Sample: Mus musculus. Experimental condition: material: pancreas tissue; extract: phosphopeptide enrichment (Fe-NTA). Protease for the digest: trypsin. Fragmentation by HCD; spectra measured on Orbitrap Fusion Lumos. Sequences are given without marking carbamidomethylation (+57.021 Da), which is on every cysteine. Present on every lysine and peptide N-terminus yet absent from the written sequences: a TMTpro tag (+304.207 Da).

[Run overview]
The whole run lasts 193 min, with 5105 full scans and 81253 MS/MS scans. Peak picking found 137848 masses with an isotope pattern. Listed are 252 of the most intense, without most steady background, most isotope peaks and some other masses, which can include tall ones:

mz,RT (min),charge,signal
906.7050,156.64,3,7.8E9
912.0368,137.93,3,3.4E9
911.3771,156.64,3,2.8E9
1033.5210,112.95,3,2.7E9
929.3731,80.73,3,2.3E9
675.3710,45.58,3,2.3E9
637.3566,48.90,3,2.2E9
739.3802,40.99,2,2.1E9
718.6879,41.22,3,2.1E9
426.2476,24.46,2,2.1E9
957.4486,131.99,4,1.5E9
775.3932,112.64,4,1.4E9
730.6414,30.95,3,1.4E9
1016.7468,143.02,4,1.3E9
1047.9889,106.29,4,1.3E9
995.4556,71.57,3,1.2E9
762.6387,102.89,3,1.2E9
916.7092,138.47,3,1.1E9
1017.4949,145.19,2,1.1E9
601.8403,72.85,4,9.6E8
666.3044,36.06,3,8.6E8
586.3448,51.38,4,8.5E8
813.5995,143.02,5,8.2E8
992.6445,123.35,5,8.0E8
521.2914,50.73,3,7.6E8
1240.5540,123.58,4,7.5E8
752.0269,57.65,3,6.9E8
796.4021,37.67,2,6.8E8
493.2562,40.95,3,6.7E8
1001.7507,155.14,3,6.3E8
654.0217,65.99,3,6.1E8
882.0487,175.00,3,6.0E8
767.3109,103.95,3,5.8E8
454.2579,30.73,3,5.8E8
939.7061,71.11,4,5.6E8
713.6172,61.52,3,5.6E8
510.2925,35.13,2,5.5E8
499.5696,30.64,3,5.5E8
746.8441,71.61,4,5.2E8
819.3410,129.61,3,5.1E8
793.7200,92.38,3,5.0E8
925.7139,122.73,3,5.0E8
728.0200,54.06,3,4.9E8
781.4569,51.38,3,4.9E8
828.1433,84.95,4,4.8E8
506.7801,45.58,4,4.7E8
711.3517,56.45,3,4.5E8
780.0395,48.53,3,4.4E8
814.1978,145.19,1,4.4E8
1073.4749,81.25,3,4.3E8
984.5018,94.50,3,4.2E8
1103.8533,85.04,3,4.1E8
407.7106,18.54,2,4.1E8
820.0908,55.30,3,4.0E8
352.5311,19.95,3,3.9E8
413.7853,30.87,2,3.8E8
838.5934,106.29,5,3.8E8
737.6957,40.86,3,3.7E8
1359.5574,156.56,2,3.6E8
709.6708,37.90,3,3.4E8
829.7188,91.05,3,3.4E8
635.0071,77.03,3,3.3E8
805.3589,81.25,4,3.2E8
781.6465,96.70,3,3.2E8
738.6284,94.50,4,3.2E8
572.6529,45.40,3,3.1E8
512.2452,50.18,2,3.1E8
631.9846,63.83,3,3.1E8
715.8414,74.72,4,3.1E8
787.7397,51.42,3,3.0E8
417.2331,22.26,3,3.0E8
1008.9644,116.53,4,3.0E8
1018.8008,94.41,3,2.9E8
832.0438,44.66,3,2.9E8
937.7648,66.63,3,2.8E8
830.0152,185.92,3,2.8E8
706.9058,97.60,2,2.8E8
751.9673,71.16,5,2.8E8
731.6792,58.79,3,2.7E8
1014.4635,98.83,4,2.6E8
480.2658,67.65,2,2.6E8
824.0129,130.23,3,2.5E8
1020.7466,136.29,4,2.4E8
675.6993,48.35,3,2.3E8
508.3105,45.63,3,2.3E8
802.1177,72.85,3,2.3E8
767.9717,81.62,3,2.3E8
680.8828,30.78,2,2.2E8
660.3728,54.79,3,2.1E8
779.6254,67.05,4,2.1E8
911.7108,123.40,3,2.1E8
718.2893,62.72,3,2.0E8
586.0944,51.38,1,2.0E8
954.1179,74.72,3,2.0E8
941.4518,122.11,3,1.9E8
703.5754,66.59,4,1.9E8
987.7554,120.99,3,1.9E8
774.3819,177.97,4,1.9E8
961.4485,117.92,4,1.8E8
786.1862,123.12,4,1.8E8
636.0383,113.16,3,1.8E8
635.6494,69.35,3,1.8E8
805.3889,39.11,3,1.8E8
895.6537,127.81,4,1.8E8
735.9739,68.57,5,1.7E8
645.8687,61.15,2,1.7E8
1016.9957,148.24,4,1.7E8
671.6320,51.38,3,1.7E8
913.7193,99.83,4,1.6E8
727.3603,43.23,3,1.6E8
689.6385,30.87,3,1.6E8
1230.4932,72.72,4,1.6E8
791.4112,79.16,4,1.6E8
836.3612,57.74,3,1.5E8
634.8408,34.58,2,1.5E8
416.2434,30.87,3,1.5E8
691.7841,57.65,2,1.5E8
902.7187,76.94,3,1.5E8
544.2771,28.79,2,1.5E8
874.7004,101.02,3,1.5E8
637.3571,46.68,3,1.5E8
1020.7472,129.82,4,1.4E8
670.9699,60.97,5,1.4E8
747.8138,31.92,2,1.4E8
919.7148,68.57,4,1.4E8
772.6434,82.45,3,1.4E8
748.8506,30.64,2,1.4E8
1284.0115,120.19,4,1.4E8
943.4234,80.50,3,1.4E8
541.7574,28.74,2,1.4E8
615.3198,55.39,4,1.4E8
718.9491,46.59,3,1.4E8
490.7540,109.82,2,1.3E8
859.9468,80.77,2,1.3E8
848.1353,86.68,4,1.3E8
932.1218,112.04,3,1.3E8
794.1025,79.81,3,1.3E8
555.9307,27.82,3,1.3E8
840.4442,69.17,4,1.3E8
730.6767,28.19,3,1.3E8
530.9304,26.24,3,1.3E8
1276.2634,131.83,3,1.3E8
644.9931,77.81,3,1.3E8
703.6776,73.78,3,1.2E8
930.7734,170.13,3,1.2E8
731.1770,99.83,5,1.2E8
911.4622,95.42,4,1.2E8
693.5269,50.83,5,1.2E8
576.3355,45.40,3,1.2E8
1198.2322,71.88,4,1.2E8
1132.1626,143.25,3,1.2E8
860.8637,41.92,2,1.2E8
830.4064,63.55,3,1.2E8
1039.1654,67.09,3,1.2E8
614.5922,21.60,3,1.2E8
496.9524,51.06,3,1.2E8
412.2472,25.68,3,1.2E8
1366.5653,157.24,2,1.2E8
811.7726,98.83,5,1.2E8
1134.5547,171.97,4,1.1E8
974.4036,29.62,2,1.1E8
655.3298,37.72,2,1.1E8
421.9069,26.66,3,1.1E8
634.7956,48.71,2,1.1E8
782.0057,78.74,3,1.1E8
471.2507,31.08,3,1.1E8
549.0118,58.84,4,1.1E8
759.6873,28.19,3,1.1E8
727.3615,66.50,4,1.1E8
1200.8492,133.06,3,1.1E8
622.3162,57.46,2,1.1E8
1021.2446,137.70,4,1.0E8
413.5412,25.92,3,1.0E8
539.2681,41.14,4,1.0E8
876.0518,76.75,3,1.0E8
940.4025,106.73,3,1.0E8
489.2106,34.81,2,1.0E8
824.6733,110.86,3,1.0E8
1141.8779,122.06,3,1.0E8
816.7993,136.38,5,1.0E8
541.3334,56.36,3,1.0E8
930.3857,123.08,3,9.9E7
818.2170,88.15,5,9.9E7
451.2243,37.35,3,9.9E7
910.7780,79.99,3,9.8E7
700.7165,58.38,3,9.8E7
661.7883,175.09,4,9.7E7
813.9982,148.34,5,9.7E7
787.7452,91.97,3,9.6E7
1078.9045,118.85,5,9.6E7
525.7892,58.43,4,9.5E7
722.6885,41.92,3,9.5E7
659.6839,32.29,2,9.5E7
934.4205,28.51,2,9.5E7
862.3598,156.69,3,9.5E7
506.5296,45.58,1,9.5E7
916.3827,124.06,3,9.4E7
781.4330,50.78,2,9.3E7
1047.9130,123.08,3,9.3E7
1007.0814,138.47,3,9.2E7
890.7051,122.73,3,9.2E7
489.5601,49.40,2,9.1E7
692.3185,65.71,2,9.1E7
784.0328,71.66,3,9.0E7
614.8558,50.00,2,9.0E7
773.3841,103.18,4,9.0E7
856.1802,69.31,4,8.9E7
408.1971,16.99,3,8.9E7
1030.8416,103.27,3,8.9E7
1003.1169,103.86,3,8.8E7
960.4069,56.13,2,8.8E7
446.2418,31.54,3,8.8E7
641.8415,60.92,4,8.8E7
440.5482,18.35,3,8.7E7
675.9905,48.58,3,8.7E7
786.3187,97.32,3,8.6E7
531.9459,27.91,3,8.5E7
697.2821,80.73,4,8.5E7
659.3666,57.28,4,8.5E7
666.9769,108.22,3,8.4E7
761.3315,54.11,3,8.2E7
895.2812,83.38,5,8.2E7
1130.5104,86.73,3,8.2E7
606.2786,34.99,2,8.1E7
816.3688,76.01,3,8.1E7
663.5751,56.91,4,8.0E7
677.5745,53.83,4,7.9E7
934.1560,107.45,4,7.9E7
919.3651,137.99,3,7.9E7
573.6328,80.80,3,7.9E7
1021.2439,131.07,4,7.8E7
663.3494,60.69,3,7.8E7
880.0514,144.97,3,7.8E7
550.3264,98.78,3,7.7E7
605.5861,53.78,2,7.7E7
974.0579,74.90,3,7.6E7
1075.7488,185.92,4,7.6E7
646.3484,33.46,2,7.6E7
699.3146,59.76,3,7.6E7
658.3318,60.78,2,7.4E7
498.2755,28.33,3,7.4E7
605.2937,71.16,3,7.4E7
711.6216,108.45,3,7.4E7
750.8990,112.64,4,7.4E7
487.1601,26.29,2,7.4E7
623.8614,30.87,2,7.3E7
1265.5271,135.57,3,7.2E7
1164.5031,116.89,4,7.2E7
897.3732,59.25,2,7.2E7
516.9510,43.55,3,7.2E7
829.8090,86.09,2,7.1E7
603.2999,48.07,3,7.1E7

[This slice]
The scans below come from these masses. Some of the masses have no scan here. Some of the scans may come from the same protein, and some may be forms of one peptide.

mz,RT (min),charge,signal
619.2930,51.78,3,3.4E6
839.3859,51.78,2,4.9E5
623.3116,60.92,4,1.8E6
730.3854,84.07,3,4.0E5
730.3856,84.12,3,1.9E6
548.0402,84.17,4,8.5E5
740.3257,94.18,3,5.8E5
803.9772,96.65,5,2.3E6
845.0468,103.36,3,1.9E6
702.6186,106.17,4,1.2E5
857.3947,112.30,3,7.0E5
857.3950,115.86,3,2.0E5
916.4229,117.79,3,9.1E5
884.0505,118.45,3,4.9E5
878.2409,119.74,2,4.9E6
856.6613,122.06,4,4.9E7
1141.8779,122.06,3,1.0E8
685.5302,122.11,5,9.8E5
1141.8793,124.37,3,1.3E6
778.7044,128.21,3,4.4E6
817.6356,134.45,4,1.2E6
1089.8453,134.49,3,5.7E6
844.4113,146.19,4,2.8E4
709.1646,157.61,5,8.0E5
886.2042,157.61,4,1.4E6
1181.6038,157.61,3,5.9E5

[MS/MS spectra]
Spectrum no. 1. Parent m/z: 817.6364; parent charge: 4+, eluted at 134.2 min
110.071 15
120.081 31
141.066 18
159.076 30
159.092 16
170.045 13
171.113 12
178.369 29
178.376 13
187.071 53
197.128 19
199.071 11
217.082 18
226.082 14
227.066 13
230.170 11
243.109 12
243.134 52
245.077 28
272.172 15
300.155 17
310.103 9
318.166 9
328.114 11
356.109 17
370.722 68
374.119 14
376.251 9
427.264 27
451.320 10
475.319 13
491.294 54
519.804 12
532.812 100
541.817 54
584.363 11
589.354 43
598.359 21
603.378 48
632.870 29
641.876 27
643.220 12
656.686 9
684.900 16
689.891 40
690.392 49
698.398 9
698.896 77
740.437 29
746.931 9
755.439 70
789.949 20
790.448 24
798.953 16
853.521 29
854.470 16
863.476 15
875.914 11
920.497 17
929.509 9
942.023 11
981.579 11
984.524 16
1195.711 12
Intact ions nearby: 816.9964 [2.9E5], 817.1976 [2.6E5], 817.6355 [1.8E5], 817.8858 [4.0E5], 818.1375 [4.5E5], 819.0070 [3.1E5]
Peptide candidates:
1. AVQHLQTISNLSENQAS(ph)EEEDELGEL, probability 0.98
From: Protein phosphatase 1 regulatory subunit 1B (Ppp1r1b, Q60829)
Peaks accounted for: H immonium = 110.071, internal-GE-CO = 159.076, internal-LG = 171.113, internal-GE = 187.071, internal-SE-H2O = 199.071, internal-SE = 217.082, internal-ED-H2O = 227.066, internal-NQ = 243.109, y2-H2O = 243.134, internal-ED = 245.077, y3-H2O = 300.155, y3 = 318.166, internal-EED-H2O = 356.109, b4++ = 370.722, internal-EED = 374.119, b1 = 376.251, b5++ = 427.264, b2 = 475.319, b6++ = 491.294, b7-H2O++ = 532.812, b7++ = 541.817, b8-H2O++ = 589.354, b8++ = 598.359, b3 = 603.378, b9-H2O++ = 632.870, b9++ = 641.876, b10-H2O++ = 689.891, b10-H2O++ isotope = 690.392, b10++ = 698.896, b4 = 740.437, b11-NH3++ = 746.931, b11++ = 755.439, b12-H2O++ = 789.949, b12-NH3++ = 790.448, b12++ = 798.953, b5 = 853.521, b13-H2O++ = 854.470, b13++ = 863.476, b14++ = 920.497, b6 = 981.579, b15++ = 984.524, b8 = 1195.711

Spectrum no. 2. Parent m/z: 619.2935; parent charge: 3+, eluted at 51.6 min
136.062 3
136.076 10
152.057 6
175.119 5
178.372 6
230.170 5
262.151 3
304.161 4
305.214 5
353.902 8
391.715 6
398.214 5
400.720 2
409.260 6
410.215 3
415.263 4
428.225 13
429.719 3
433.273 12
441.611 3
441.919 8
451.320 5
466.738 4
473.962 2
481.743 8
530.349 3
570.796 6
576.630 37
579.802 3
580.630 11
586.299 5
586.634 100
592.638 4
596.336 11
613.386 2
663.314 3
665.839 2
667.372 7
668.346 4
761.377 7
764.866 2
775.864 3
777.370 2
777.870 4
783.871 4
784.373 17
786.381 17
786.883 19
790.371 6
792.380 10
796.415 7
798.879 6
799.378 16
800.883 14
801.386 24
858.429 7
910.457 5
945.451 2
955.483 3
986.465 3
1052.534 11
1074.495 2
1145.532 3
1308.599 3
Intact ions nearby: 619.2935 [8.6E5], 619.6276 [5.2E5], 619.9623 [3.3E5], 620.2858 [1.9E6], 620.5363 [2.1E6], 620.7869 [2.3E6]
Peptide candidates:
1. QYAENYTRPS(ph)SR, probability 0.90
2. QYAENYTRPSS(ph)R, probability 0.10
From: Leucine-rich repeat flightless-interacting protein 2 (Lrrfip2, A0A668KLE1)
Peaks accounted for (top candidate): Y immonium = 136.076, y1 = 175.119, y2 = 262.151, tag ion = 305.214, y4-H3PO4 = 428.225, b1 = 433.273, y8-H3PO4++ = 481.743, p-H3PO4+++ = 586.634, b2 = 596.336, y11-H3PO4++ = 663.314, b8++ = 665.839, b3 = 667.372, b4 = 796.415, b5 = 910.457

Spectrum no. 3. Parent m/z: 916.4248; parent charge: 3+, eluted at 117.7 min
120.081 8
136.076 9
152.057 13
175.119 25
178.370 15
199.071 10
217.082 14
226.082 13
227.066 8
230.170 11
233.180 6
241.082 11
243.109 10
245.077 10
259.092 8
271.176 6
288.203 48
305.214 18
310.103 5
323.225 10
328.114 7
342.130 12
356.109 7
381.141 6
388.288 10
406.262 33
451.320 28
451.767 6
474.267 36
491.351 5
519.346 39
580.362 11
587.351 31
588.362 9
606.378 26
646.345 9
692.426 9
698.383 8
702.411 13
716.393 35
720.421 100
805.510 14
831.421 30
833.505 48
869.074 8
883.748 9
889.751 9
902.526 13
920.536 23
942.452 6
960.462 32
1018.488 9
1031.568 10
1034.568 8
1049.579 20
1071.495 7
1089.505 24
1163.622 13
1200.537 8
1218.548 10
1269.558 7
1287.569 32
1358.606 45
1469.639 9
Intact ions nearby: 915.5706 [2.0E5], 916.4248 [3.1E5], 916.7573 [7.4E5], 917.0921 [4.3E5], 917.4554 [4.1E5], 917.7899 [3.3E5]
Peptide candidates:
1. TISNLSENQAS(ph)EEEDELGELR, probability 0.99
From: Protein phosphatase 1 regulatory subunit 1B (Ppp1r1b, Q60829)
Peaks accounted for: y1 = 175.119, internal-SE-H2O = 199.071, internal-SE = 217.082, internal-ED-H2O = 227.066, internal-EE-H2O = 241.082, internal-NQ = 243.109, internal-ED = 245.077, internal-EE = 259.092, y2-NH3 = 271.176, y2 = 288.203, tag ion = 305.214, b1 = 406.262, y4 = 474.267, a2 = 491.351, b2 = 519.346, y5 = 587.351, b3-H2O = 588.362, b3 = 606.378, a4 = 692.426, y6-H2O = 698.383, b4-H2O = 702.411, y6 = 716.393, b4 = 720.421, a5 = 805.510, y7 = 831.421, b5 = 833.505, b6-H2O = 902.526, b6 = 920.536, y8-H2O = 942.452, y8 = 960.462, b7-H2O = 1031.568, b7 = 1049.579, y9-H2O = 1071.495, y9 = 1089.505, b8 = 1163.622, y10-H2O = 1200.537, y10 = 1218.548, y11-H3PO4 = 1287.569, y12-H3PO4 = 1358.606

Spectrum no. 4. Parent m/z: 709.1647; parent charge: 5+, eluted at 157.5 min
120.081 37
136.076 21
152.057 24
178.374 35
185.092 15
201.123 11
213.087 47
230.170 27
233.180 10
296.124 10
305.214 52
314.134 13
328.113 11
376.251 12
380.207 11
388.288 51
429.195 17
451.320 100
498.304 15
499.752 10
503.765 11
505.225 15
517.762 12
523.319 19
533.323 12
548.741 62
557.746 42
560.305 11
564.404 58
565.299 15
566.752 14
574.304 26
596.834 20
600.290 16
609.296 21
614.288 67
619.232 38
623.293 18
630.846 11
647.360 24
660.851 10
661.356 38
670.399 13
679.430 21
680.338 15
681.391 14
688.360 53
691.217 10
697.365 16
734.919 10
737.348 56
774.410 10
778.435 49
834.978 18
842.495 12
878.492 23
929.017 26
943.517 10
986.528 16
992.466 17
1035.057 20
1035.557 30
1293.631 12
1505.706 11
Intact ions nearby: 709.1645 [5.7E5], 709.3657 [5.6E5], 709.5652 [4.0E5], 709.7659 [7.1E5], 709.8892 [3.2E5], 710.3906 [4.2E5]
Peptide candidates:
1. RGS(ph)GDTSSLIDPDTSLSELRDIYDLK, probability 0.98
From: Leucine-rich repeat flightless-interacting protein 2 (Lrrfip2, A0A668KLE1)
Peaks accounted for: Y immonium = 136.076, internal-DP-CO = 185.092, internal-SL = 201.123, internal-DP = 213.087, internal-PDT-H2O = 296.124, tag ion = 305.214, internal-PDT = 314.134, internal-DPD = 328.113, b5-H3PO4++ = 380.207, b5++ = 429.195, y1 = 451.320, internal-LRDI = 498.304, b8-H3PO4++ = 517.762, b8-H2O++ = 557.746, y2 = 564.404, b8++ = 566.752, b9-H3PO4++ = 574.304, b9-H2O++ = 614.288, b9++ = 623.293, b10-H3PO4++ = 630.846, y8++ = 670.399, y3 = 679.430, b11-H3PO4++ = 688.360, y9++ = 734.919, b11++ = 737.348, y10++ = 778.435, y11++ = 834.978, y4 = 842.495, y12++ = 878.492, y13++ = 929.017, y14++ = 986.528, y15++ = 1035.057, y15++ isotope = 1035.557

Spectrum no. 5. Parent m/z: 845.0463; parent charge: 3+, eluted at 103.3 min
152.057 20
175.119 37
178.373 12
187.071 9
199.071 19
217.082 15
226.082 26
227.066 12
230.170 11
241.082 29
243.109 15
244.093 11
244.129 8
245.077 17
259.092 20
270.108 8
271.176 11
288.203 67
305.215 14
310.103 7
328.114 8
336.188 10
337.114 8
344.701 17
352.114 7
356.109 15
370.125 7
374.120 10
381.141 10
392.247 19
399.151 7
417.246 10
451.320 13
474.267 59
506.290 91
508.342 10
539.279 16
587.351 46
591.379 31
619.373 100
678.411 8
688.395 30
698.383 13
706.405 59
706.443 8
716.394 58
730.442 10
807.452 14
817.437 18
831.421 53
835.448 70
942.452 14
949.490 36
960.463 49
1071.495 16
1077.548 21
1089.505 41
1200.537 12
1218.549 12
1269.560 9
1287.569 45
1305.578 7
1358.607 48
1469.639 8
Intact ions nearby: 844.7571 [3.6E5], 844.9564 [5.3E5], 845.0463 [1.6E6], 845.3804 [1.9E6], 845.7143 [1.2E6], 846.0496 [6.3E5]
Against scan 3, the neutral mass is about 214.14 Da lighter. The peaks in common include scan 3's y2, y4, y5, y6, y7, y8, y9 and y10. Moved by the same mass: scan 3's b3 to 392.247 (b1 here), b4 to 506.290 (b2 here), b5 to 619.373 (b3 here), b6 to 706.405 (b4 here), b7 to 835.448 (b5 here).
Peptide candidates:
1. SNLSENQAS(ph)EEEDELGELR, probability 0.99
From: Protein phosphatase 1 regulatory subunit 1B (Ppp1r1b, Q60829)
Peaks accounted for: y1 = 175.119, internal-GE = 187.071, internal-SE-H2O = 199.071, internal-SE = 217.082, internal-EN-H2O = 226.082, internal-ED-H2O = 227.066, internal-EE-H2O = 241.082, internal-NQ = 243.109, internal-EN = 244.093, internal-ED = 245.077, internal-EE = 259.092, y2-NH3 = 271.176, y2 = 288.203, tag ion = 305.215, internal-EED-H2O = 356.109, internal-EED = 374.120, b1 = 392.247, y3 = 417.246, y4 = 474.267, b2 = 506.290, y5 = 587.351, a3 = 591.379, b3 = 619.373, a4 = 678.411, b4-H2O = 688.395, y6-H2O = 698.383, b4 = 706.405, y6 = 716.394, a5 = 807.452, b5-H2O = 817.437, y7 = 831.421, b5 = 835.448, y8-H2O = 942.452, b6 = 949.490, y8 = 960.463, y9-H2O = 1071.495, b7 = 1077.548, y9 = 1089.505, y10-H2O = 1200.537, y10 = 1218.549, y11-H3PO4 = 1287.569, y12-H3PO4 = 1358.607

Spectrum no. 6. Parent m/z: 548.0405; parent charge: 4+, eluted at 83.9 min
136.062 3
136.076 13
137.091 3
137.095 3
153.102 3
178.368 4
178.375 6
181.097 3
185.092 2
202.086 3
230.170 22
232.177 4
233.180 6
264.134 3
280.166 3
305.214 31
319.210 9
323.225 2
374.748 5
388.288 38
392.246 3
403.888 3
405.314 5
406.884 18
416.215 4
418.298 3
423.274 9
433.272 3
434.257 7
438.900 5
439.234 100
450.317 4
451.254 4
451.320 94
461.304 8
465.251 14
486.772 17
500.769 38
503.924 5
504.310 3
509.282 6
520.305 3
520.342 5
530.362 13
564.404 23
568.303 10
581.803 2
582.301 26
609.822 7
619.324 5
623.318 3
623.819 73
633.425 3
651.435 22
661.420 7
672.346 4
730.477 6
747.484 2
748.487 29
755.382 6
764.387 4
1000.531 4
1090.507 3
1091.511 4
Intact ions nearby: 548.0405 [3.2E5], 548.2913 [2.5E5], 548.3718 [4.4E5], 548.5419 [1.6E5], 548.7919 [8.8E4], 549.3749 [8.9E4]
Peptide candidates:
1. RPNPCAYT(ph)PPSLK, probability 0.99
From: Protein phosphatase 1 regulatory subunit 1B (Ppp1r1b, Q60829)
Peaks accounted for: Y immonium = 136.076, internal-PS = 185.092, tag ion = 305.214, y4++ = 374.748, y5++ = 423.274, y1 = 451.320, b5++ = 465.251, b6++ = 500.769, y2 = 564.404, b7++ = 582.301, b8-H3PO4++ = 623.819, y3-H2O = 633.425, y3 = 651.435, b9-H3PO4++ = 672.346, y4-H2O = 730.477, y4 = 748.487, b11-H3PO4++ = 764.387, b6 = 1000.531

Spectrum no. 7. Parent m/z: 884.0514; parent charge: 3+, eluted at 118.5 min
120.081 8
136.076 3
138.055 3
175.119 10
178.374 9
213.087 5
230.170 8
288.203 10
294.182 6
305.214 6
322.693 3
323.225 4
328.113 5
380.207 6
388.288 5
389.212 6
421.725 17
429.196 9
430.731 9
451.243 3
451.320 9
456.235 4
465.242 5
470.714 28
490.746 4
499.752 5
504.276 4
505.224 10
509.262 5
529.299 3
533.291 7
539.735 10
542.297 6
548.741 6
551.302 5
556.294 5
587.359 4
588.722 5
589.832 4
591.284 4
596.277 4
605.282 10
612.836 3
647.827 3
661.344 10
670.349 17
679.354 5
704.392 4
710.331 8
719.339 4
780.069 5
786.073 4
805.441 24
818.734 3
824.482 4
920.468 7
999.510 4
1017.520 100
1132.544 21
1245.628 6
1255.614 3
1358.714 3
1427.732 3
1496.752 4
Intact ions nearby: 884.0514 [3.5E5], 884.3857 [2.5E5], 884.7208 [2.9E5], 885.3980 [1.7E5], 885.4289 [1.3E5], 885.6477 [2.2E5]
Peptide candidates:
1. RGS(ph)GDT(ph)SS(ph)LIDPDTSLSELR, probability 0.45
2. RGS(ph)GDTS(ph)S(ph)LIDPDTSLSELR, probability 0.35
3. RGS(ph)GDT(ph)S(ph)SLIDPDTSLSELR, probability 0.20
From: Leucine-rich repeat flightless-interacting protein 2 (Lrrfip2, A0A668KLE1)
Peaks accounted for (top candidate): y1 = 175.119, internal-DP = 213.087, y2 = 288.203, b3-H3PO4++ = 294.182, tag ion = 305.214, b4-H3PO4++ = 322.693, internal-DPD = 328.113, b5-H3PO4++ = 380.207, b5++ = 429.196, b6-H3PO4++ = 470.714, y4 = 504.276, y9++ = 509.262, b3-H3PO4 = 587.359, y6 = 704.392, y7 = 805.441, y8 = 920.468, y9-H2O = 999.510, y9 = 1017.520, y10 = 1132.544, y11 = 1245.628, y12 = 1358.714, y13-H3PO4 = 1427.732

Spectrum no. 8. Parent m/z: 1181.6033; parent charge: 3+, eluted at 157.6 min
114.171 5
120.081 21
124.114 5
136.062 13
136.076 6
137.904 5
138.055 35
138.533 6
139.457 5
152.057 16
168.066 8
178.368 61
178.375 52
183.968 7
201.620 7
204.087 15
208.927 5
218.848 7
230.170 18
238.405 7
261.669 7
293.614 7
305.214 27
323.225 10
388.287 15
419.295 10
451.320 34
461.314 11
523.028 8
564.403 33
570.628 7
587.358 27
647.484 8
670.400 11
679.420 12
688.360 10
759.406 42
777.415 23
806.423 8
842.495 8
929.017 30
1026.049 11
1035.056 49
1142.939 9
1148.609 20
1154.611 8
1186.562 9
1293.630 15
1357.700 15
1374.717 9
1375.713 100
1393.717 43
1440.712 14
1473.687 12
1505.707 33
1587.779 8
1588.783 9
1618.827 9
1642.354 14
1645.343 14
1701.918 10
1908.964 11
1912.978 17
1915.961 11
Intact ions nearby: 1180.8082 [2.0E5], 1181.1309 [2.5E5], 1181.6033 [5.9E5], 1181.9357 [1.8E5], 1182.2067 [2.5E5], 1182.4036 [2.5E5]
Peptide candidates:
1. RGS(ph)GDTSSLIDPDTSLSELRDIYDLK with an M+1 precursor, probability 0.45
2. RGSGDTS(ph)SLIDPDTSLSELRDIYDLK with an M+1 precursor, probability 0.25
3. RGSGDT(ph)SSLIDPDTSLSELRDIYDLK with an M+1 precursor, probability 0.10
4. RGSGDTSS(ph)LIDPDTSLSELRDIYDLK with an M+1 precursor, probability 0.10
From: Leucine-rich repeat flightless-interacting protein 2 (Lrrfip2, A0A668KLE1)
Peaks accounted for (top candidate): Y immonium = 136.076, tag ion = 305.214, y1 = 451.320, b1 = 461.314, y2 = 564.403, b3-H3PO4 = 587.358, y8++ = 670.400, b11-H3PO4++ = 688.360, b5-H3PO4 = 759.406, y4 = 842.495, y13++ = 929.017, y15-H2O++ = 1026.049, y15++ = 1035.056, p-H3PO4+++ = 1148.609, b11-H3PO4 = 1375.713, b24-H3PO4++ = 1440.712, b11 = 1473.687, b13-H3PO4 = 1587.779, b13-H3PO4 isotope = 1588.783

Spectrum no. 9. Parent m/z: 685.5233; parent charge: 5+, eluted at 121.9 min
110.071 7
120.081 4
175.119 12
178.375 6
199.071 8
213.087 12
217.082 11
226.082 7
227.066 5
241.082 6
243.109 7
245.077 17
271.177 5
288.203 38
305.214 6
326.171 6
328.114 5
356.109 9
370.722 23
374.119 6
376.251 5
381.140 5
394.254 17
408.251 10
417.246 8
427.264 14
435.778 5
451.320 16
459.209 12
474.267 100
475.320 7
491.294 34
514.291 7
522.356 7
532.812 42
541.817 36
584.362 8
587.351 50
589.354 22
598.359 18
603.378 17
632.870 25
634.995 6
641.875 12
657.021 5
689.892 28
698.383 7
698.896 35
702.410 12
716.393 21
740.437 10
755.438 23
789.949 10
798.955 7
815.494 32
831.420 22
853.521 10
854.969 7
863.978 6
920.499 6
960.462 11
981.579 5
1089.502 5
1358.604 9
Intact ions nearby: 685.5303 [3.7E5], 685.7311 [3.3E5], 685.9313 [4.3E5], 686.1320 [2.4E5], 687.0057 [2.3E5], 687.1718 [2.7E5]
Against scan 1, this peptide measures about 156.06 Da heavier. The peaks in common include that scan's b6++, b7++, b8++, b9++, b10++, b11++, b12++ and b14++.
Peptide candidates:
1. AVQHLQTISNLSENQAS(ph)EEEDELGELR, probability 0.90
From: Protein phosphatase 1 regulatory subunit 1B (Ppp1r1b, Q60829)
Peaks accounted for: H immonium = 110.071, y1 = 175.119, internal-SE-H2O = 199.071, internal-SE = 217.082, internal-ED-H2O = 227.066, internal-NQ = 243.109, internal-ED = 245.077, y2-NH3 = 271.177, y2 = 288.203, tag ion = 305.214, internal-EED-H2O = 356.109, b4++ = 370.722, internal-EED = 374.119, b1 = 376.251, y3 = 417.246, b5++ = 427.264, y4 = 474.267, b2 = 475.320, b6++ = 491.294, b7-H2O++ = 532.812, b7++ = 541.817, y5 = 587.351, b8-H2O++ = 589.354, b8++ = 598.359, b3 = 603.378, b9-H2O++ = 632.870, b9++ = 641.875, b10-H2O++ = 689.892, y6-H2O = 698.383, b10++ = 698.896, y6 = 716.393, b4 = 740.437, b11++ = 755.438, b12-H2O++ = 789.949, b12++ = 798.955, y7 = 831.420, b5 = 853.521, b13-NH3++ = 854.969, b14++ = 920.499, y8 = 960.462, b6 = 981.579, y9 = 1089.502, y12-H3PO4 = 1358.604

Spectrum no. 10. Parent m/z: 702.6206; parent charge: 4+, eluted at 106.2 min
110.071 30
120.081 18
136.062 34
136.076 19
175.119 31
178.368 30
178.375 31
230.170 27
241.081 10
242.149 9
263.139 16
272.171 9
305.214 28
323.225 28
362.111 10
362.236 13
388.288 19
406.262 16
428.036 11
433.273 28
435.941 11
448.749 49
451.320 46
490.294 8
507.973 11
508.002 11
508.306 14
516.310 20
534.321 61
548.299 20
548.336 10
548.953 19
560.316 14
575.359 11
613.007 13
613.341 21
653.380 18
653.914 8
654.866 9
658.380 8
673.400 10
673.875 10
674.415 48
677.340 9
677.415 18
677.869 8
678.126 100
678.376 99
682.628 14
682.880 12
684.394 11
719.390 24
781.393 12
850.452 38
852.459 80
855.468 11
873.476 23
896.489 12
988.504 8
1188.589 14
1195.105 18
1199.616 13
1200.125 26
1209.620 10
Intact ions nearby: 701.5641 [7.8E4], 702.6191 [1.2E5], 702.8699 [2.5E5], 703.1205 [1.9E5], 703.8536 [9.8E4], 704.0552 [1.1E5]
Peptide candidates:
1. TPVKDRFS(ph)AEDEALSNIAR, probability 0.98
From: Leucine-rich repeat flightless-interacting protein 2 (Lrrfip2, A0A668KLE1)
Peaks accounted for: F immonium = 120.081, y1 = 175.119, tag ion = 305.214, b1 = 406.262, b6+++ = 435.941, y5 = 560.316, b5++ = 575.359, y6 = 673.400, p-H3PO4++++ = 678.126, p-H3PO4++++ isotope = 678.376, y8-H2O = 855.468, y8 = 873.476, y9 = 988.504, y11 = 1188.589

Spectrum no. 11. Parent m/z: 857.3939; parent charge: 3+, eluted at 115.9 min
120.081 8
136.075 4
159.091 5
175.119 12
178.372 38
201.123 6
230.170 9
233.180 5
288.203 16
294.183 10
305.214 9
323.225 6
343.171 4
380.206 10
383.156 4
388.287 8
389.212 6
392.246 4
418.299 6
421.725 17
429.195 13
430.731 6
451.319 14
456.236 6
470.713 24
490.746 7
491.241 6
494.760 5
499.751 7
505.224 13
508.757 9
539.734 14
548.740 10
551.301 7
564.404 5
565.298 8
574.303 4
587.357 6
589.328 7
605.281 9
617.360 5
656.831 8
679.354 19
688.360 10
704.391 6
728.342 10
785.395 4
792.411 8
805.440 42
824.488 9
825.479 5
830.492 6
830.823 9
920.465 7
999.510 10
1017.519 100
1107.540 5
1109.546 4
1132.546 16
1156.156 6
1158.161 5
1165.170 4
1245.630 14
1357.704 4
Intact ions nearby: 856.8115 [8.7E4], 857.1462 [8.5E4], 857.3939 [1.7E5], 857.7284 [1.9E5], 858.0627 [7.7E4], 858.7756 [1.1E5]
Peptide candidates:
1. RGS(ph)GDT(ph)SSLIDPDTSLSELR, probability 0.55
2. RGS(ph)GDTS(ph)SLIDPDTSLSELR, probability 0.20
3. RGS(ph)GDTSS(ph)LIDPDTSLSELR, probability 0.20
From: Leucine-rich repeat flightless-interacting protein 2 (Lrrfip2, A0A668KLE1)
Peaks accounted for (top candidate): y1 = 175.119, internal-SL = 201.123, y2 = 288.203, b3-H3PO4++ = 294.183, tag ion = 305.214, b3++ = 343.171, b5-H3PO4++ = 380.206, b5++ = 429.195, b6-H3PO4++ = 470.713, b3-H3PO4 = 587.357, y5 = 617.360, y6 = 704.391, b11-H3PO4++ = 728.342, y7 = 805.440, y8 = 920.465, y9-H2O = 999.510, y9 = 1017.519, y10 = 1132.546, y11 = 1245.630

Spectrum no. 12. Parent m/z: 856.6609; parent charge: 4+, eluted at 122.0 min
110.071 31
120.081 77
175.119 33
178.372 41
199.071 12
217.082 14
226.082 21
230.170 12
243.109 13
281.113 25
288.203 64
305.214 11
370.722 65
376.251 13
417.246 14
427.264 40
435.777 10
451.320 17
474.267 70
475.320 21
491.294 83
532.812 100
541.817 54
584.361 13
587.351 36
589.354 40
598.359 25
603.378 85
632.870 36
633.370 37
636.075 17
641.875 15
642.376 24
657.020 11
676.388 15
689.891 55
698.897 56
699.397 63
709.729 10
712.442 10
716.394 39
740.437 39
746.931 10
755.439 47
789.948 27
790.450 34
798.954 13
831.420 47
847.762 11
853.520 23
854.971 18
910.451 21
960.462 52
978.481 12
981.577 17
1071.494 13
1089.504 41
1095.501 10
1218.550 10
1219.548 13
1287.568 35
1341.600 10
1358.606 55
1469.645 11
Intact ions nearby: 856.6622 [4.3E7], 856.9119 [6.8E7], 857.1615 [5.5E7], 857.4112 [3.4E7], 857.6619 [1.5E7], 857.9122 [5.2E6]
Same neutral mass as scan 9, in a different charge state and at about the same time. The peaks in common include scan 9's y2, y3, y4, y5, y6, y7, y8 and y9.
Peptide candidates:
1. AVQHLQTISNLSENQAS(ph)EEEDELGELR, probability 0.98
From: Protein phosphatase 1 regulatory subunit 1B (Ppp1r1b, Q60829)
Peaks accounted for: H immonium = 110.071, y1 = 175.119, internal-SE-H2O = 199.071, internal-SE = 217.082, internal-NQ = 243.109, y2 = 288.203, tag ion = 305.214, b4++ = 370.722, b1 = 376.251, y3 = 417.246, b5++ = 427.264, y4 = 474.267, b2 = 475.320, b6++ = 491.294, b7-H2O++ = 532.812, b7++ = 541.817, y5 = 587.351, b8-H2O++ = 589.354, b8++ = 598.359, b3 = 603.378, b9-H2O++ = 632.870, b9-H2O++ isotope = 633.370, b9++ = 641.875, b10-H2O++ = 689.891, b10++ = 698.897, b10++ isotope = 699.397, a4 = 712.442, y6 = 716.394, b4 = 740.437, b11-NH3++ = 746.931, b11++ = 755.439, b12-H2O++ = 789.948, b12-H2O++ isotope = 790.450, b12++ = 798.954, y7 = 831.420, b5 = 853.520, b13-NH3++ = 854.971, y8 = 960.462, b6 = 981.577, y9-H2O = 1071.494, y9 = 1089.504, y10 = 1218.550, y10 isotope = 1219.548, y11-H3PO4 = 1287.568, y12-H3PO4 = 1358.606

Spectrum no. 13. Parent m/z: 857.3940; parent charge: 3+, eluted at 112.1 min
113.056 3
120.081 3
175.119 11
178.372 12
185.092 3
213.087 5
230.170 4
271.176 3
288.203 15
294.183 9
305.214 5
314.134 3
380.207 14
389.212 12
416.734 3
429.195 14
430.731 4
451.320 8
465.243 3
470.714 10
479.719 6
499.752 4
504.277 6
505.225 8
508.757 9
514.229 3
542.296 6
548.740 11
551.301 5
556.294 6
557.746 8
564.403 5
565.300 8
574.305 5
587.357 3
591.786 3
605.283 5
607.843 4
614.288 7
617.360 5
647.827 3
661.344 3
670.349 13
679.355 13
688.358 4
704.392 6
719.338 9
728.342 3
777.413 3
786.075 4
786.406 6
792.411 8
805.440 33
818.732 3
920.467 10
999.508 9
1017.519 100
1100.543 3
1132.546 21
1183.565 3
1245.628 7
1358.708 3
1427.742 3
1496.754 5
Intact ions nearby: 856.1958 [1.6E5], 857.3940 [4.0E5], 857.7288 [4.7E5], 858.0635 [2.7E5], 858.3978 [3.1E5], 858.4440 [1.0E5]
Peptide candidates:
1. RGS(ph)GDTS(ph)SLIDPDTSLSELR, probability 0.70
2. RGS(ph)GDTSS(ph)LIDPDTSLSELR, probability 0.15
3. RGS(ph)GDT(ph)SSLIDPDTSLSELR, probability 0.05
From: Leucine-rich repeat flightless-interacting protein 2 (Lrrfip2, A0A668KLE1)
Peaks accounted for (top candidate): y1 = 175.119, internal-DP-CO = 185.092, internal-DP = 213.087, y2-NH3 = 271.176, y2 = 288.203, b3-H3PO4++ = 294.183, tag ion = 305.214, internal-PDT = 314.134, b5-H3PO4++ = 380.207, b5++ = 429.195, b6-H3PO4++ = 430.731, b6-H2O++ = 470.714, b6++ = 479.719, y4 = 504.277, b7-H3PO4++ = 514.229, b8-H3PO4++ = 557.746, b3-H3PO4 = 587.357, b9-H3PO4++ = 614.288, y5 = 617.360, y6 = 704.392, b11-H3PO4++ = 728.342, y7 = 805.440, y8 = 920.467, y9-H2O = 999.508, y9 = 1017.519, y10 = 1132.546, y11 = 1245.628, y12 = 1358.708, y13-H2O = 1427.742

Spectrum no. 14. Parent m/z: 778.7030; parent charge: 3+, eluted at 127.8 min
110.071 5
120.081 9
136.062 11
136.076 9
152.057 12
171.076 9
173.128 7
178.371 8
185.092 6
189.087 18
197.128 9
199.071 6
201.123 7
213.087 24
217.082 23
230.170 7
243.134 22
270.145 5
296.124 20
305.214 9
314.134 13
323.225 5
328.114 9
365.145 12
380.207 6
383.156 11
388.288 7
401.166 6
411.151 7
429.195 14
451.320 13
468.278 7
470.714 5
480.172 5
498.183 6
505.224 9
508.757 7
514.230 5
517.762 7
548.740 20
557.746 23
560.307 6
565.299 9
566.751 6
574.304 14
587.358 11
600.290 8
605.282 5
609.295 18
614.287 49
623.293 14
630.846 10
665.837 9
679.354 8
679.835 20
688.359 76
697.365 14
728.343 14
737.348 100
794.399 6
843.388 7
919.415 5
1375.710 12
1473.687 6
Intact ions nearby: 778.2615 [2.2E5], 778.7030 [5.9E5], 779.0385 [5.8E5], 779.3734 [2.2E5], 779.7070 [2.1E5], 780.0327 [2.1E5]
Against scan 4, the neutral mass is about 1207.70 Da lighter. The peaks in common include scan 4's b5++, b8++, b9++ and b11++.
Peptide candidates:
1. RGS(ph)GDTSSLIDPDTSLSEL, probability 0.80
From: Leucine-rich repeat flightless-interacting protein 2 (Lrrfip2, A0A668KLE1), if the peptide is right
Peaks accounted for: internal-TS-H2O = 171.076, internal-SL-CO = 173.128, internal-DP-CO = 185.092, internal-TS = 189.087, internal-DT-H2O = 199.071, internal-SL = 201.123, internal-DP = 213.087, internal-DT = 217.082, y2-H2O = 243.134, internal-PDT-H2O = 296.124, tag ion = 305.214, internal-PDT = 314.134, internal-DPD = 328.114, b5-H3PO4++ = 380.207, internal-PDTS = 401.166, b5++ = 429.195, b6-H2O++ = 470.714, b7-H2O++ = 514.230, b8-H3PO4++ = 517.762, b8-H2O++ = 557.746, b8++ = 566.751, b9-H3PO4++ = 574.304, b3-H3PO4 = 587.358, b9-H2O++ = 614.287, b9++ = 623.293, b10-H3PO4++ = 630.846, b10++ = 679.835, b11-H3PO4++ = 688.359, b11-H2O++ = 728.343, b11++ = 737.348, b13-H3PO4++ = 794.399, b13++ = 843.388, b11-H3PO4 = 1375.710, b11 = 1473.687

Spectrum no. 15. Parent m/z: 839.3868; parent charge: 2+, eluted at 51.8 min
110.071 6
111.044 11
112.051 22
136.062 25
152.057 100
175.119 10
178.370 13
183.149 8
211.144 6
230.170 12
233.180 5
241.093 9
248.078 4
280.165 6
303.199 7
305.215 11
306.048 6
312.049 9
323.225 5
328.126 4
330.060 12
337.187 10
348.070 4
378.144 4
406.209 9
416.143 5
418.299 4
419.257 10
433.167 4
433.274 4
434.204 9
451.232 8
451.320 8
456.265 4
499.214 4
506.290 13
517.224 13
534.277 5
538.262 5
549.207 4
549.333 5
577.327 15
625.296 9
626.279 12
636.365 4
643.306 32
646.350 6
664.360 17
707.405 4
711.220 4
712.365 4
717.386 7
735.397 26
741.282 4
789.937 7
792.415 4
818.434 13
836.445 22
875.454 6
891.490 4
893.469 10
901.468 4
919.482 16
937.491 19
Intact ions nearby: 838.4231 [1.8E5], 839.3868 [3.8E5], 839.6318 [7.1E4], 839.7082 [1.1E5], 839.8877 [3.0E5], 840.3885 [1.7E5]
Peptide candidates:
1. NSASATTPLSGNSS(ph), probability 0.40
2. NSASATTPLS(ph)GNSS, probability 0.40
3. NSASATTPLSGNS(ph)S, probability 0.20
From: Leucine-rich repeat flightless-interacting protein 2 (Lrrfip2, A0A668KLE1)
Peaks accounted for (top candidate): tag ion = 305.215, b1 = 419.257, y5-H3PO4 = 433.167, b2 = 506.290, a3 = 549.333, b3 = 577.327, a4 = 636.365, y7-H3PO4 = 643.306, b4-H2O = 646.350, b4 = 664.360, a5 = 707.405, b5-H2O = 717.386, b5 = 735.397, y7 = 741.282, b6-H2O = 818.434, b6 = 836.445, b7-H2O = 919.482, b7 = 937.491

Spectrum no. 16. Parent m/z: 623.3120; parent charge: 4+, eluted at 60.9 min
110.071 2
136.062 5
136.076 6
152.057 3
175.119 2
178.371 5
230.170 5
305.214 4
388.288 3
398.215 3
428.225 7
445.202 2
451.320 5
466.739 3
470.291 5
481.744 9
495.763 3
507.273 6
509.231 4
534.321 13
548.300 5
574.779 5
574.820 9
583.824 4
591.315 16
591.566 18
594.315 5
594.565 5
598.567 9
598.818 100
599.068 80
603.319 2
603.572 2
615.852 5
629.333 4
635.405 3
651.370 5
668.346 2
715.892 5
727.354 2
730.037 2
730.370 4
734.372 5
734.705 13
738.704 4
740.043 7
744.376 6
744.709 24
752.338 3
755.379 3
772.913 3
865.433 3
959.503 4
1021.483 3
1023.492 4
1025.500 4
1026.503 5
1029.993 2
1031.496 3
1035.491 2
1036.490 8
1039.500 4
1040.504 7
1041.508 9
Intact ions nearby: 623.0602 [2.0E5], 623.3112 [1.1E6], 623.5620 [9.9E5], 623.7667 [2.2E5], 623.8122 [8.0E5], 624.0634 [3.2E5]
Peptide candidates:
1. SDKQYAENYTRPS(ph)SR, probability 0.50
2. SDKQYAENYTRPSS(ph)R, probability 0.40
3. SDKQYAENYT(ph)RPSSR, probability 0.05
From: Leucine-rich repeat flightless-interacting protein 2 (Lrrfip2, A0A668KLE1)
Peaks accounted for (top candidate): Y immonium = 136.076, y1 = 175.119, tag ion = 305.214, y4-H3PO4 = 428.225, b3++ = 470.291, y8-H3PO4++ = 481.744, b2 = 507.273, b4++ = 534.321, p-H3PO4++++ = 598.818, p-H3PO4++++ isotope = 599.068, b5++ = 615.852, b6++ = 651.370, b7++ = 715.892, b8++ = 772.913

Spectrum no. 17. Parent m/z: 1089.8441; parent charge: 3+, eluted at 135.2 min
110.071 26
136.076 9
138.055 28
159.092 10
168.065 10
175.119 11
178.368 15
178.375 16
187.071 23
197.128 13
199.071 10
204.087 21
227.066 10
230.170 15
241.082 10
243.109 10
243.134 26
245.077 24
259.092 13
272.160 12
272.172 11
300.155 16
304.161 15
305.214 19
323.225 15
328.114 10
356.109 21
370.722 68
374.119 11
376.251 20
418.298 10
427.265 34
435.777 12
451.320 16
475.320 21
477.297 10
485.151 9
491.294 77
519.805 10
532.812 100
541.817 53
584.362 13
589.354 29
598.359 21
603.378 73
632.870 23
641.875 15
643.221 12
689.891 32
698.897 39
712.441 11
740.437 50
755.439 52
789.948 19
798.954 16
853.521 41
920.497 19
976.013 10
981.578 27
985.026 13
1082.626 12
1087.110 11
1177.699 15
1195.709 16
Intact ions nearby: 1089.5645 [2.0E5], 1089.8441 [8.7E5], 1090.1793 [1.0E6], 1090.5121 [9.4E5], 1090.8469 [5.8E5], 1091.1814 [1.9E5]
The same neutral mass as scan 1, at another charge. The peaks in common include that scan's b7++, b8, b8++, b9++, b10++, b11++, b12++ and b14++.
Peptide candidates:
1. AVQHLQTISNLSENQAS(ph)EEEDELGEL, probability 0.95
From: Protein phosphatase 1 regulatory subunit 1B (Ppp1r1b, Q60829)
Peaks accounted for: H immonium = 110.071, internal-GE = 187.071, internal-ED-H2O = 227.066, internal-EE-H2O = 241.082, internal-NQ = 243.109, y2-H2O = 243.134, internal-ED = 245.077, internal-EE = 259.092, y3-H2O = 300.155, tag ion = 305.214, internal-EED-H2O = 356.109, b4++ = 370.722, internal-EED = 374.119, b1 = 376.251, b5++ = 427.265, b2 = 475.320, b6++ = 491.294, b7-H2O++ = 532.812, b7++ = 541.817, b8-H2O++ = 589.354, b8++ = 598.359, b3 = 603.378, b9-H2O++ = 632.870, b9++ = 641.875, b10-H2O++ = 689.891, b10++ = 698.897, a4 = 712.441, b4 = 740.437, b11++ = 755.439, b12-H2O++ = 789.948, b12++ = 798.954, b5 = 853.521, b14++ = 920.497, b15-NH3++ = 976.013, b6 = 981.578, b7 = 1082.626, b8-H2O = 1177.699, b8 = 1195.709

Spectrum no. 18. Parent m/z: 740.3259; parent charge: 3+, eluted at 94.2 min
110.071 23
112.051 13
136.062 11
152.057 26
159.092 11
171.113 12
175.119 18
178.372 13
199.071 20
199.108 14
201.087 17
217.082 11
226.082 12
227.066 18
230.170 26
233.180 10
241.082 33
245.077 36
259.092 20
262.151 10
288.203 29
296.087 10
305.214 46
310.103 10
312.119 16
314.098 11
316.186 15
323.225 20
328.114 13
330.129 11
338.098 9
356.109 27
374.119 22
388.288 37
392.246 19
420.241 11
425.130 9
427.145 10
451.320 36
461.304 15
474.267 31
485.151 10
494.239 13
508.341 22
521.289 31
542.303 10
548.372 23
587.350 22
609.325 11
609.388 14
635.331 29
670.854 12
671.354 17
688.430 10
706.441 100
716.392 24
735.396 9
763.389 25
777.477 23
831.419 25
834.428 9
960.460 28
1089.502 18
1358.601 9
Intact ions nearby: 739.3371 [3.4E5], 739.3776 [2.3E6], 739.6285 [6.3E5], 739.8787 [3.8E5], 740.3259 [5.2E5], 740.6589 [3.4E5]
Relative to scan 5, this peptide measures about 314.16 Da lighter. Recurring here: scan 5's y1, y2, y4, y5, y6, y7, y8 and y9. Moved by the same mass: that scan's b5 to 521.289 (b2 here), b6 to 635.331 (b3 here), b7 to 763.389 (b4 here).
Peptide candidates:
1. SENQAS(ph)EEEDELGELR, probability 0.99
From: Protein phosphatase 1 regulatory subunit 1B (Ppp1r1b, Q60829)
Peaks accounted for: y1 = 175.119, y2 = 288.203, tag ion = 305.214, internal-EED-H2O = 356.109, internal-EED = 374.119, b1 = 392.246, y4 = 474.267, b2 = 521.289, y5 = 587.350, b3 = 635.331, y6 = 716.392, a4 = 735.396, b4 = 763.389, y7 = 831.419, b5 = 834.428, y8 = 960.460, y9 = 1089.502, y12-H3PO4 = 1358.601

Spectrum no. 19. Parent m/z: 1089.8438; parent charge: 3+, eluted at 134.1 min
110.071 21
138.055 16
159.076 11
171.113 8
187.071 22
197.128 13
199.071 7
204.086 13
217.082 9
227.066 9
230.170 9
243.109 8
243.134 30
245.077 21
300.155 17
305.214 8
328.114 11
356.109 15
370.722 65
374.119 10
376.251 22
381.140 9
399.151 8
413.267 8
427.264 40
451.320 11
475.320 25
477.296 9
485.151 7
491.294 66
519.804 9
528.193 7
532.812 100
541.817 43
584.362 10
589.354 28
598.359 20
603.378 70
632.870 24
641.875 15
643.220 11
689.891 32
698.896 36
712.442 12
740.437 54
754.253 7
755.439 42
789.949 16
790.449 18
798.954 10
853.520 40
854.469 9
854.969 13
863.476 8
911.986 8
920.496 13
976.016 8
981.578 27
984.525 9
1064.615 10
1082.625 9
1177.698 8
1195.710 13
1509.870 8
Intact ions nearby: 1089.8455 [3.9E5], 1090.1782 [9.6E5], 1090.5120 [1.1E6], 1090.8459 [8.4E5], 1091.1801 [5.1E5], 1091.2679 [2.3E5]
The same precursor as scan 17. Shared peaks include scan 17's b7++, b8, b8++, b9++, b10++, b11++, b12++ and b14++.
Peptide candidates:
1. AVQHLQTISNLSENQAS(ph)EEEDELGEL, probability 0.98
From: Protein phosphatase 1 regulatory subunit 1B (Ppp1r1b, Q60829)
Peaks accounted for: H immonium = 110.071, internal-GE-CO = 159.076, internal-LG = 171.113, internal-GE = 187.071, internal-SE-H2O = 199.071, internal-SE = 217.082, internal-ED-H2O = 227.066, internal-NQ = 243.109, y2-H2O = 243.134, internal-ED = 245.077, y3-H2O = 300.155, tag ion = 305.214, internal-EED-H2O = 356.109, b4++ = 370.722, internal-EED = 374.119, b1 = 376.251, b5++ = 427.264, b2 = 475.320, b6++ = 491.294, b7-H2O++ = 532.812, b7++ = 541.817, b8-H2O++ = 589.354, b8++ = 598.359, b3 = 603.378, b9-H2O++ = 632.870, b9++ = 641.875, b10-H2O++ = 689.891, b10++ = 698.896, a4 = 712.442, b4 = 740.437, b11++ = 755.439, b12-H2O++ = 789.949, b12-NH3++ = 790.449, b12++ = 798.954, b5 = 853.520, b13-H2O++ = 854.469, b13-NH3++ = 854.969, b13++ = 863.476, b14-NH3++ = 911.986, b14++ = 920.496, b15-NH3++ = 976.016, b6 = 981.578, b15++ = 984.525, b7-H2O = 1064.615, b7 = 1082.625, b8-H2O = 1177.698, b8 = 1195.710, b11 = 1509.870

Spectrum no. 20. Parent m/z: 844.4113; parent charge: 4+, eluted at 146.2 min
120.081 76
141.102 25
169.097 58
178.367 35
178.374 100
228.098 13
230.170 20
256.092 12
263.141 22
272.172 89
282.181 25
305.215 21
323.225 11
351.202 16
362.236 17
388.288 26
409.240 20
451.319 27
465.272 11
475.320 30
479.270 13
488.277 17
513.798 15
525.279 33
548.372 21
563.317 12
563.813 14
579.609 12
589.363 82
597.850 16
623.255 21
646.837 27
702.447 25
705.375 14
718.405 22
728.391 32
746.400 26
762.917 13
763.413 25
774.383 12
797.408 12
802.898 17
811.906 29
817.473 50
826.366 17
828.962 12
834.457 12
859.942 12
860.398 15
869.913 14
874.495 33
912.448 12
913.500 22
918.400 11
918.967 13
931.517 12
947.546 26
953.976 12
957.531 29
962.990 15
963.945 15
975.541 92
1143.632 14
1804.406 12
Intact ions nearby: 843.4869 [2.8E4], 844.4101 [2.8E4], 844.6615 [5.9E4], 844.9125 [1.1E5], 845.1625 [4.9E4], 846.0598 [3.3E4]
Peptide candidates: unknown

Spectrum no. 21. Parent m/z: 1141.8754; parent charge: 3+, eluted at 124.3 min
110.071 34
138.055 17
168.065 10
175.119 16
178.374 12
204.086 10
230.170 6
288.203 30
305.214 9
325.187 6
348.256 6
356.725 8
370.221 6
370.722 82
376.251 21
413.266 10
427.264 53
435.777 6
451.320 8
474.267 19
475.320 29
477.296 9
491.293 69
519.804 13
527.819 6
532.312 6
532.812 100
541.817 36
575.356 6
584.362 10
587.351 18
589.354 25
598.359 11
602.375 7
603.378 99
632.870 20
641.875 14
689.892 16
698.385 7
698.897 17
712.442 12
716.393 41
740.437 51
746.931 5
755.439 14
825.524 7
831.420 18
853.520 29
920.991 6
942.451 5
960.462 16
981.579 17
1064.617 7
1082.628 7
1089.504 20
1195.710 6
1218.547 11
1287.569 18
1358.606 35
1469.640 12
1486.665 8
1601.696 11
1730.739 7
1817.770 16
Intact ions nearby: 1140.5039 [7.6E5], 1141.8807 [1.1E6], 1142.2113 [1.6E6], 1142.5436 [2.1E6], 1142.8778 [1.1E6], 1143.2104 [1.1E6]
The same neutral mass as scan 12, at another charge, but 2 min later. Shared peaks include scan 12's y2, y4, y5, y6, y7, y8, y9 and y10.
Peptide candidates:
1. AVQHLQTISNLSENQAS(ph)EEEDELGELR, probability 0.95
From: Protein phosphatase 1 regulatory subunit 1B (Ppp1r1b, Q60829)
Peaks accounted for: H immonium = 110.071, y1 = 175.119, y2 = 288.203, tag ion = 305.214, a1 = 348.256, b4++ = 370.722, b1 = 376.251, b5++ = 427.264, y4 = 474.267, b2 = 475.320, b6++ = 491.293, b7-H2O++ = 532.812, b7++ = 541.817, y5 = 587.351, b8-H2O++ = 589.354, b8++ = 598.359, b3 = 603.378, b9-H2O++ = 632.870, b9++ = 641.875, b10-H2O++ = 689.892, y6-H2O = 698.385, b10++ = 698.897, a4 = 712.442, y6 = 716.393, b4 = 740.437, b11-NH3++ = 746.931, b11++ = 755.439, a5 = 825.524, y7 = 831.420, b5 = 853.520, y8-H2O = 942.451, y8 = 960.462, b6 = 981.579, b7-H2O = 1064.617, b7 = 1082.628, y9 = 1089.504, b8 = 1195.710, y10 = 1218.547, y11-H3PO4 = 1287.569, y12-H3PO4 = 1358.606, y13-H3PO4 = 1486.665

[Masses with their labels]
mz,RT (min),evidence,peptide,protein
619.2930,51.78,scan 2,QYAENYTRPS(ph)SR (site uncertain),Lrrfip2
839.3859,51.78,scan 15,NSASATTPLSGNSS(ph) (site uncertain),Lrrfip2
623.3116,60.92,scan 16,SDKQYAENYTRPS(ph)SR (site uncertain),Lrrfip2
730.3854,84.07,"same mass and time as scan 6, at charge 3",RPNPCAYT(ph)PPSLK,Ppp1r1b
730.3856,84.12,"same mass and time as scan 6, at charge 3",RPNPCAYT(ph)PPSLK,Ppp1r1b
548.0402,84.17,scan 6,RPNPCAYT(ph)PPSLK,Ppp1r1b
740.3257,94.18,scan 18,SENQAS(ph)EEEDELGELR,Ppp1r1b
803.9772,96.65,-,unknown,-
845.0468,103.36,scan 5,SNLSENQAS(ph)EEEDELGELR,Ppp1r1b
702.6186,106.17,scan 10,TPVKDRFS(ph)AEDEALSNIAR,Lrrfip2
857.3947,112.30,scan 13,RGS(ph)GDTS(ph)SLIDPDTSLSELR (site uncertain),Lrrfip2
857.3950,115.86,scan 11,RGS(ph)GDT(ph)SSLIDPDTSLSELR (site uncertain),Lrrfip2
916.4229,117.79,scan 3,TISNLSENQAS(ph)EEEDELGELR,Ppp1r1b
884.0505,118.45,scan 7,RGS(ph)GDT(ph)SS(ph)LIDPDTSLSELR (site uncertain),Lrrfip2
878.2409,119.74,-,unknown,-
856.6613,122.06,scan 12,AVQHLQTISNLSENQAS(ph)EEEDELGELR,Ppp1r1b
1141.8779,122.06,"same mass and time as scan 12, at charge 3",AVQHLQTISNLSENQAS(ph)EEEDELGELR,Ppp1r1b
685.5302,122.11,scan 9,AVQHLQTISNLSENQAS(ph)EEEDELGELR,Ppp1r1b
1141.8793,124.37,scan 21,AVQHLQTISNLSENQAS(ph)EEEDELGELR,Ppp1r1b
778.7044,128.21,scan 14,RGS(ph)GDTSSLIDPDTSLSEL (uncertain),"Lrrfip2, if the peptide is right"
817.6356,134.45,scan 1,AVQHLQTISNLSENQAS(ph)EEEDELGEL,Ppp1r1b
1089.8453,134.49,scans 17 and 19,AVQHLQTISNLSENQAS(ph)EEEDELGEL,Ppp1r1b
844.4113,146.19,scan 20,unknown,-
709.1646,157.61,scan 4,RGS(ph)GDTSSLIDPDTSLSELRDIYDLK,Lrrfip2
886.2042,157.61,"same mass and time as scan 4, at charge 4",RGS(ph)GDTSSLIDPDTSLSELRDIYDLK,Lrrfip2
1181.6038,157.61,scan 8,RGS(ph)GDTSSLIDPDTSLSELRDIYDLK with an M+1 precursor (site uncertain),Lrrfip2

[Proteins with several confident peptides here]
- Scans 1, 3, 5, 6, 9, 12, 17, 18, 19 and 21: 6 peptides of Protein phosphatase 1 regulatory subunit 1B (Ppp1r1b, Q60829). These scans cover residues 68-107 of its 194 residues.
- Scans 2, 4, 7, 8, 10, 11, 13, 15 and 16: 6 peptides of Leucine-rich repeat flightless-interacting protein 2 (Lrrfip2, A0A668KLE1). These scans cover residues 11-29, 297-325 and 327-352 of its 722 residues. Scan 14 may belong here too.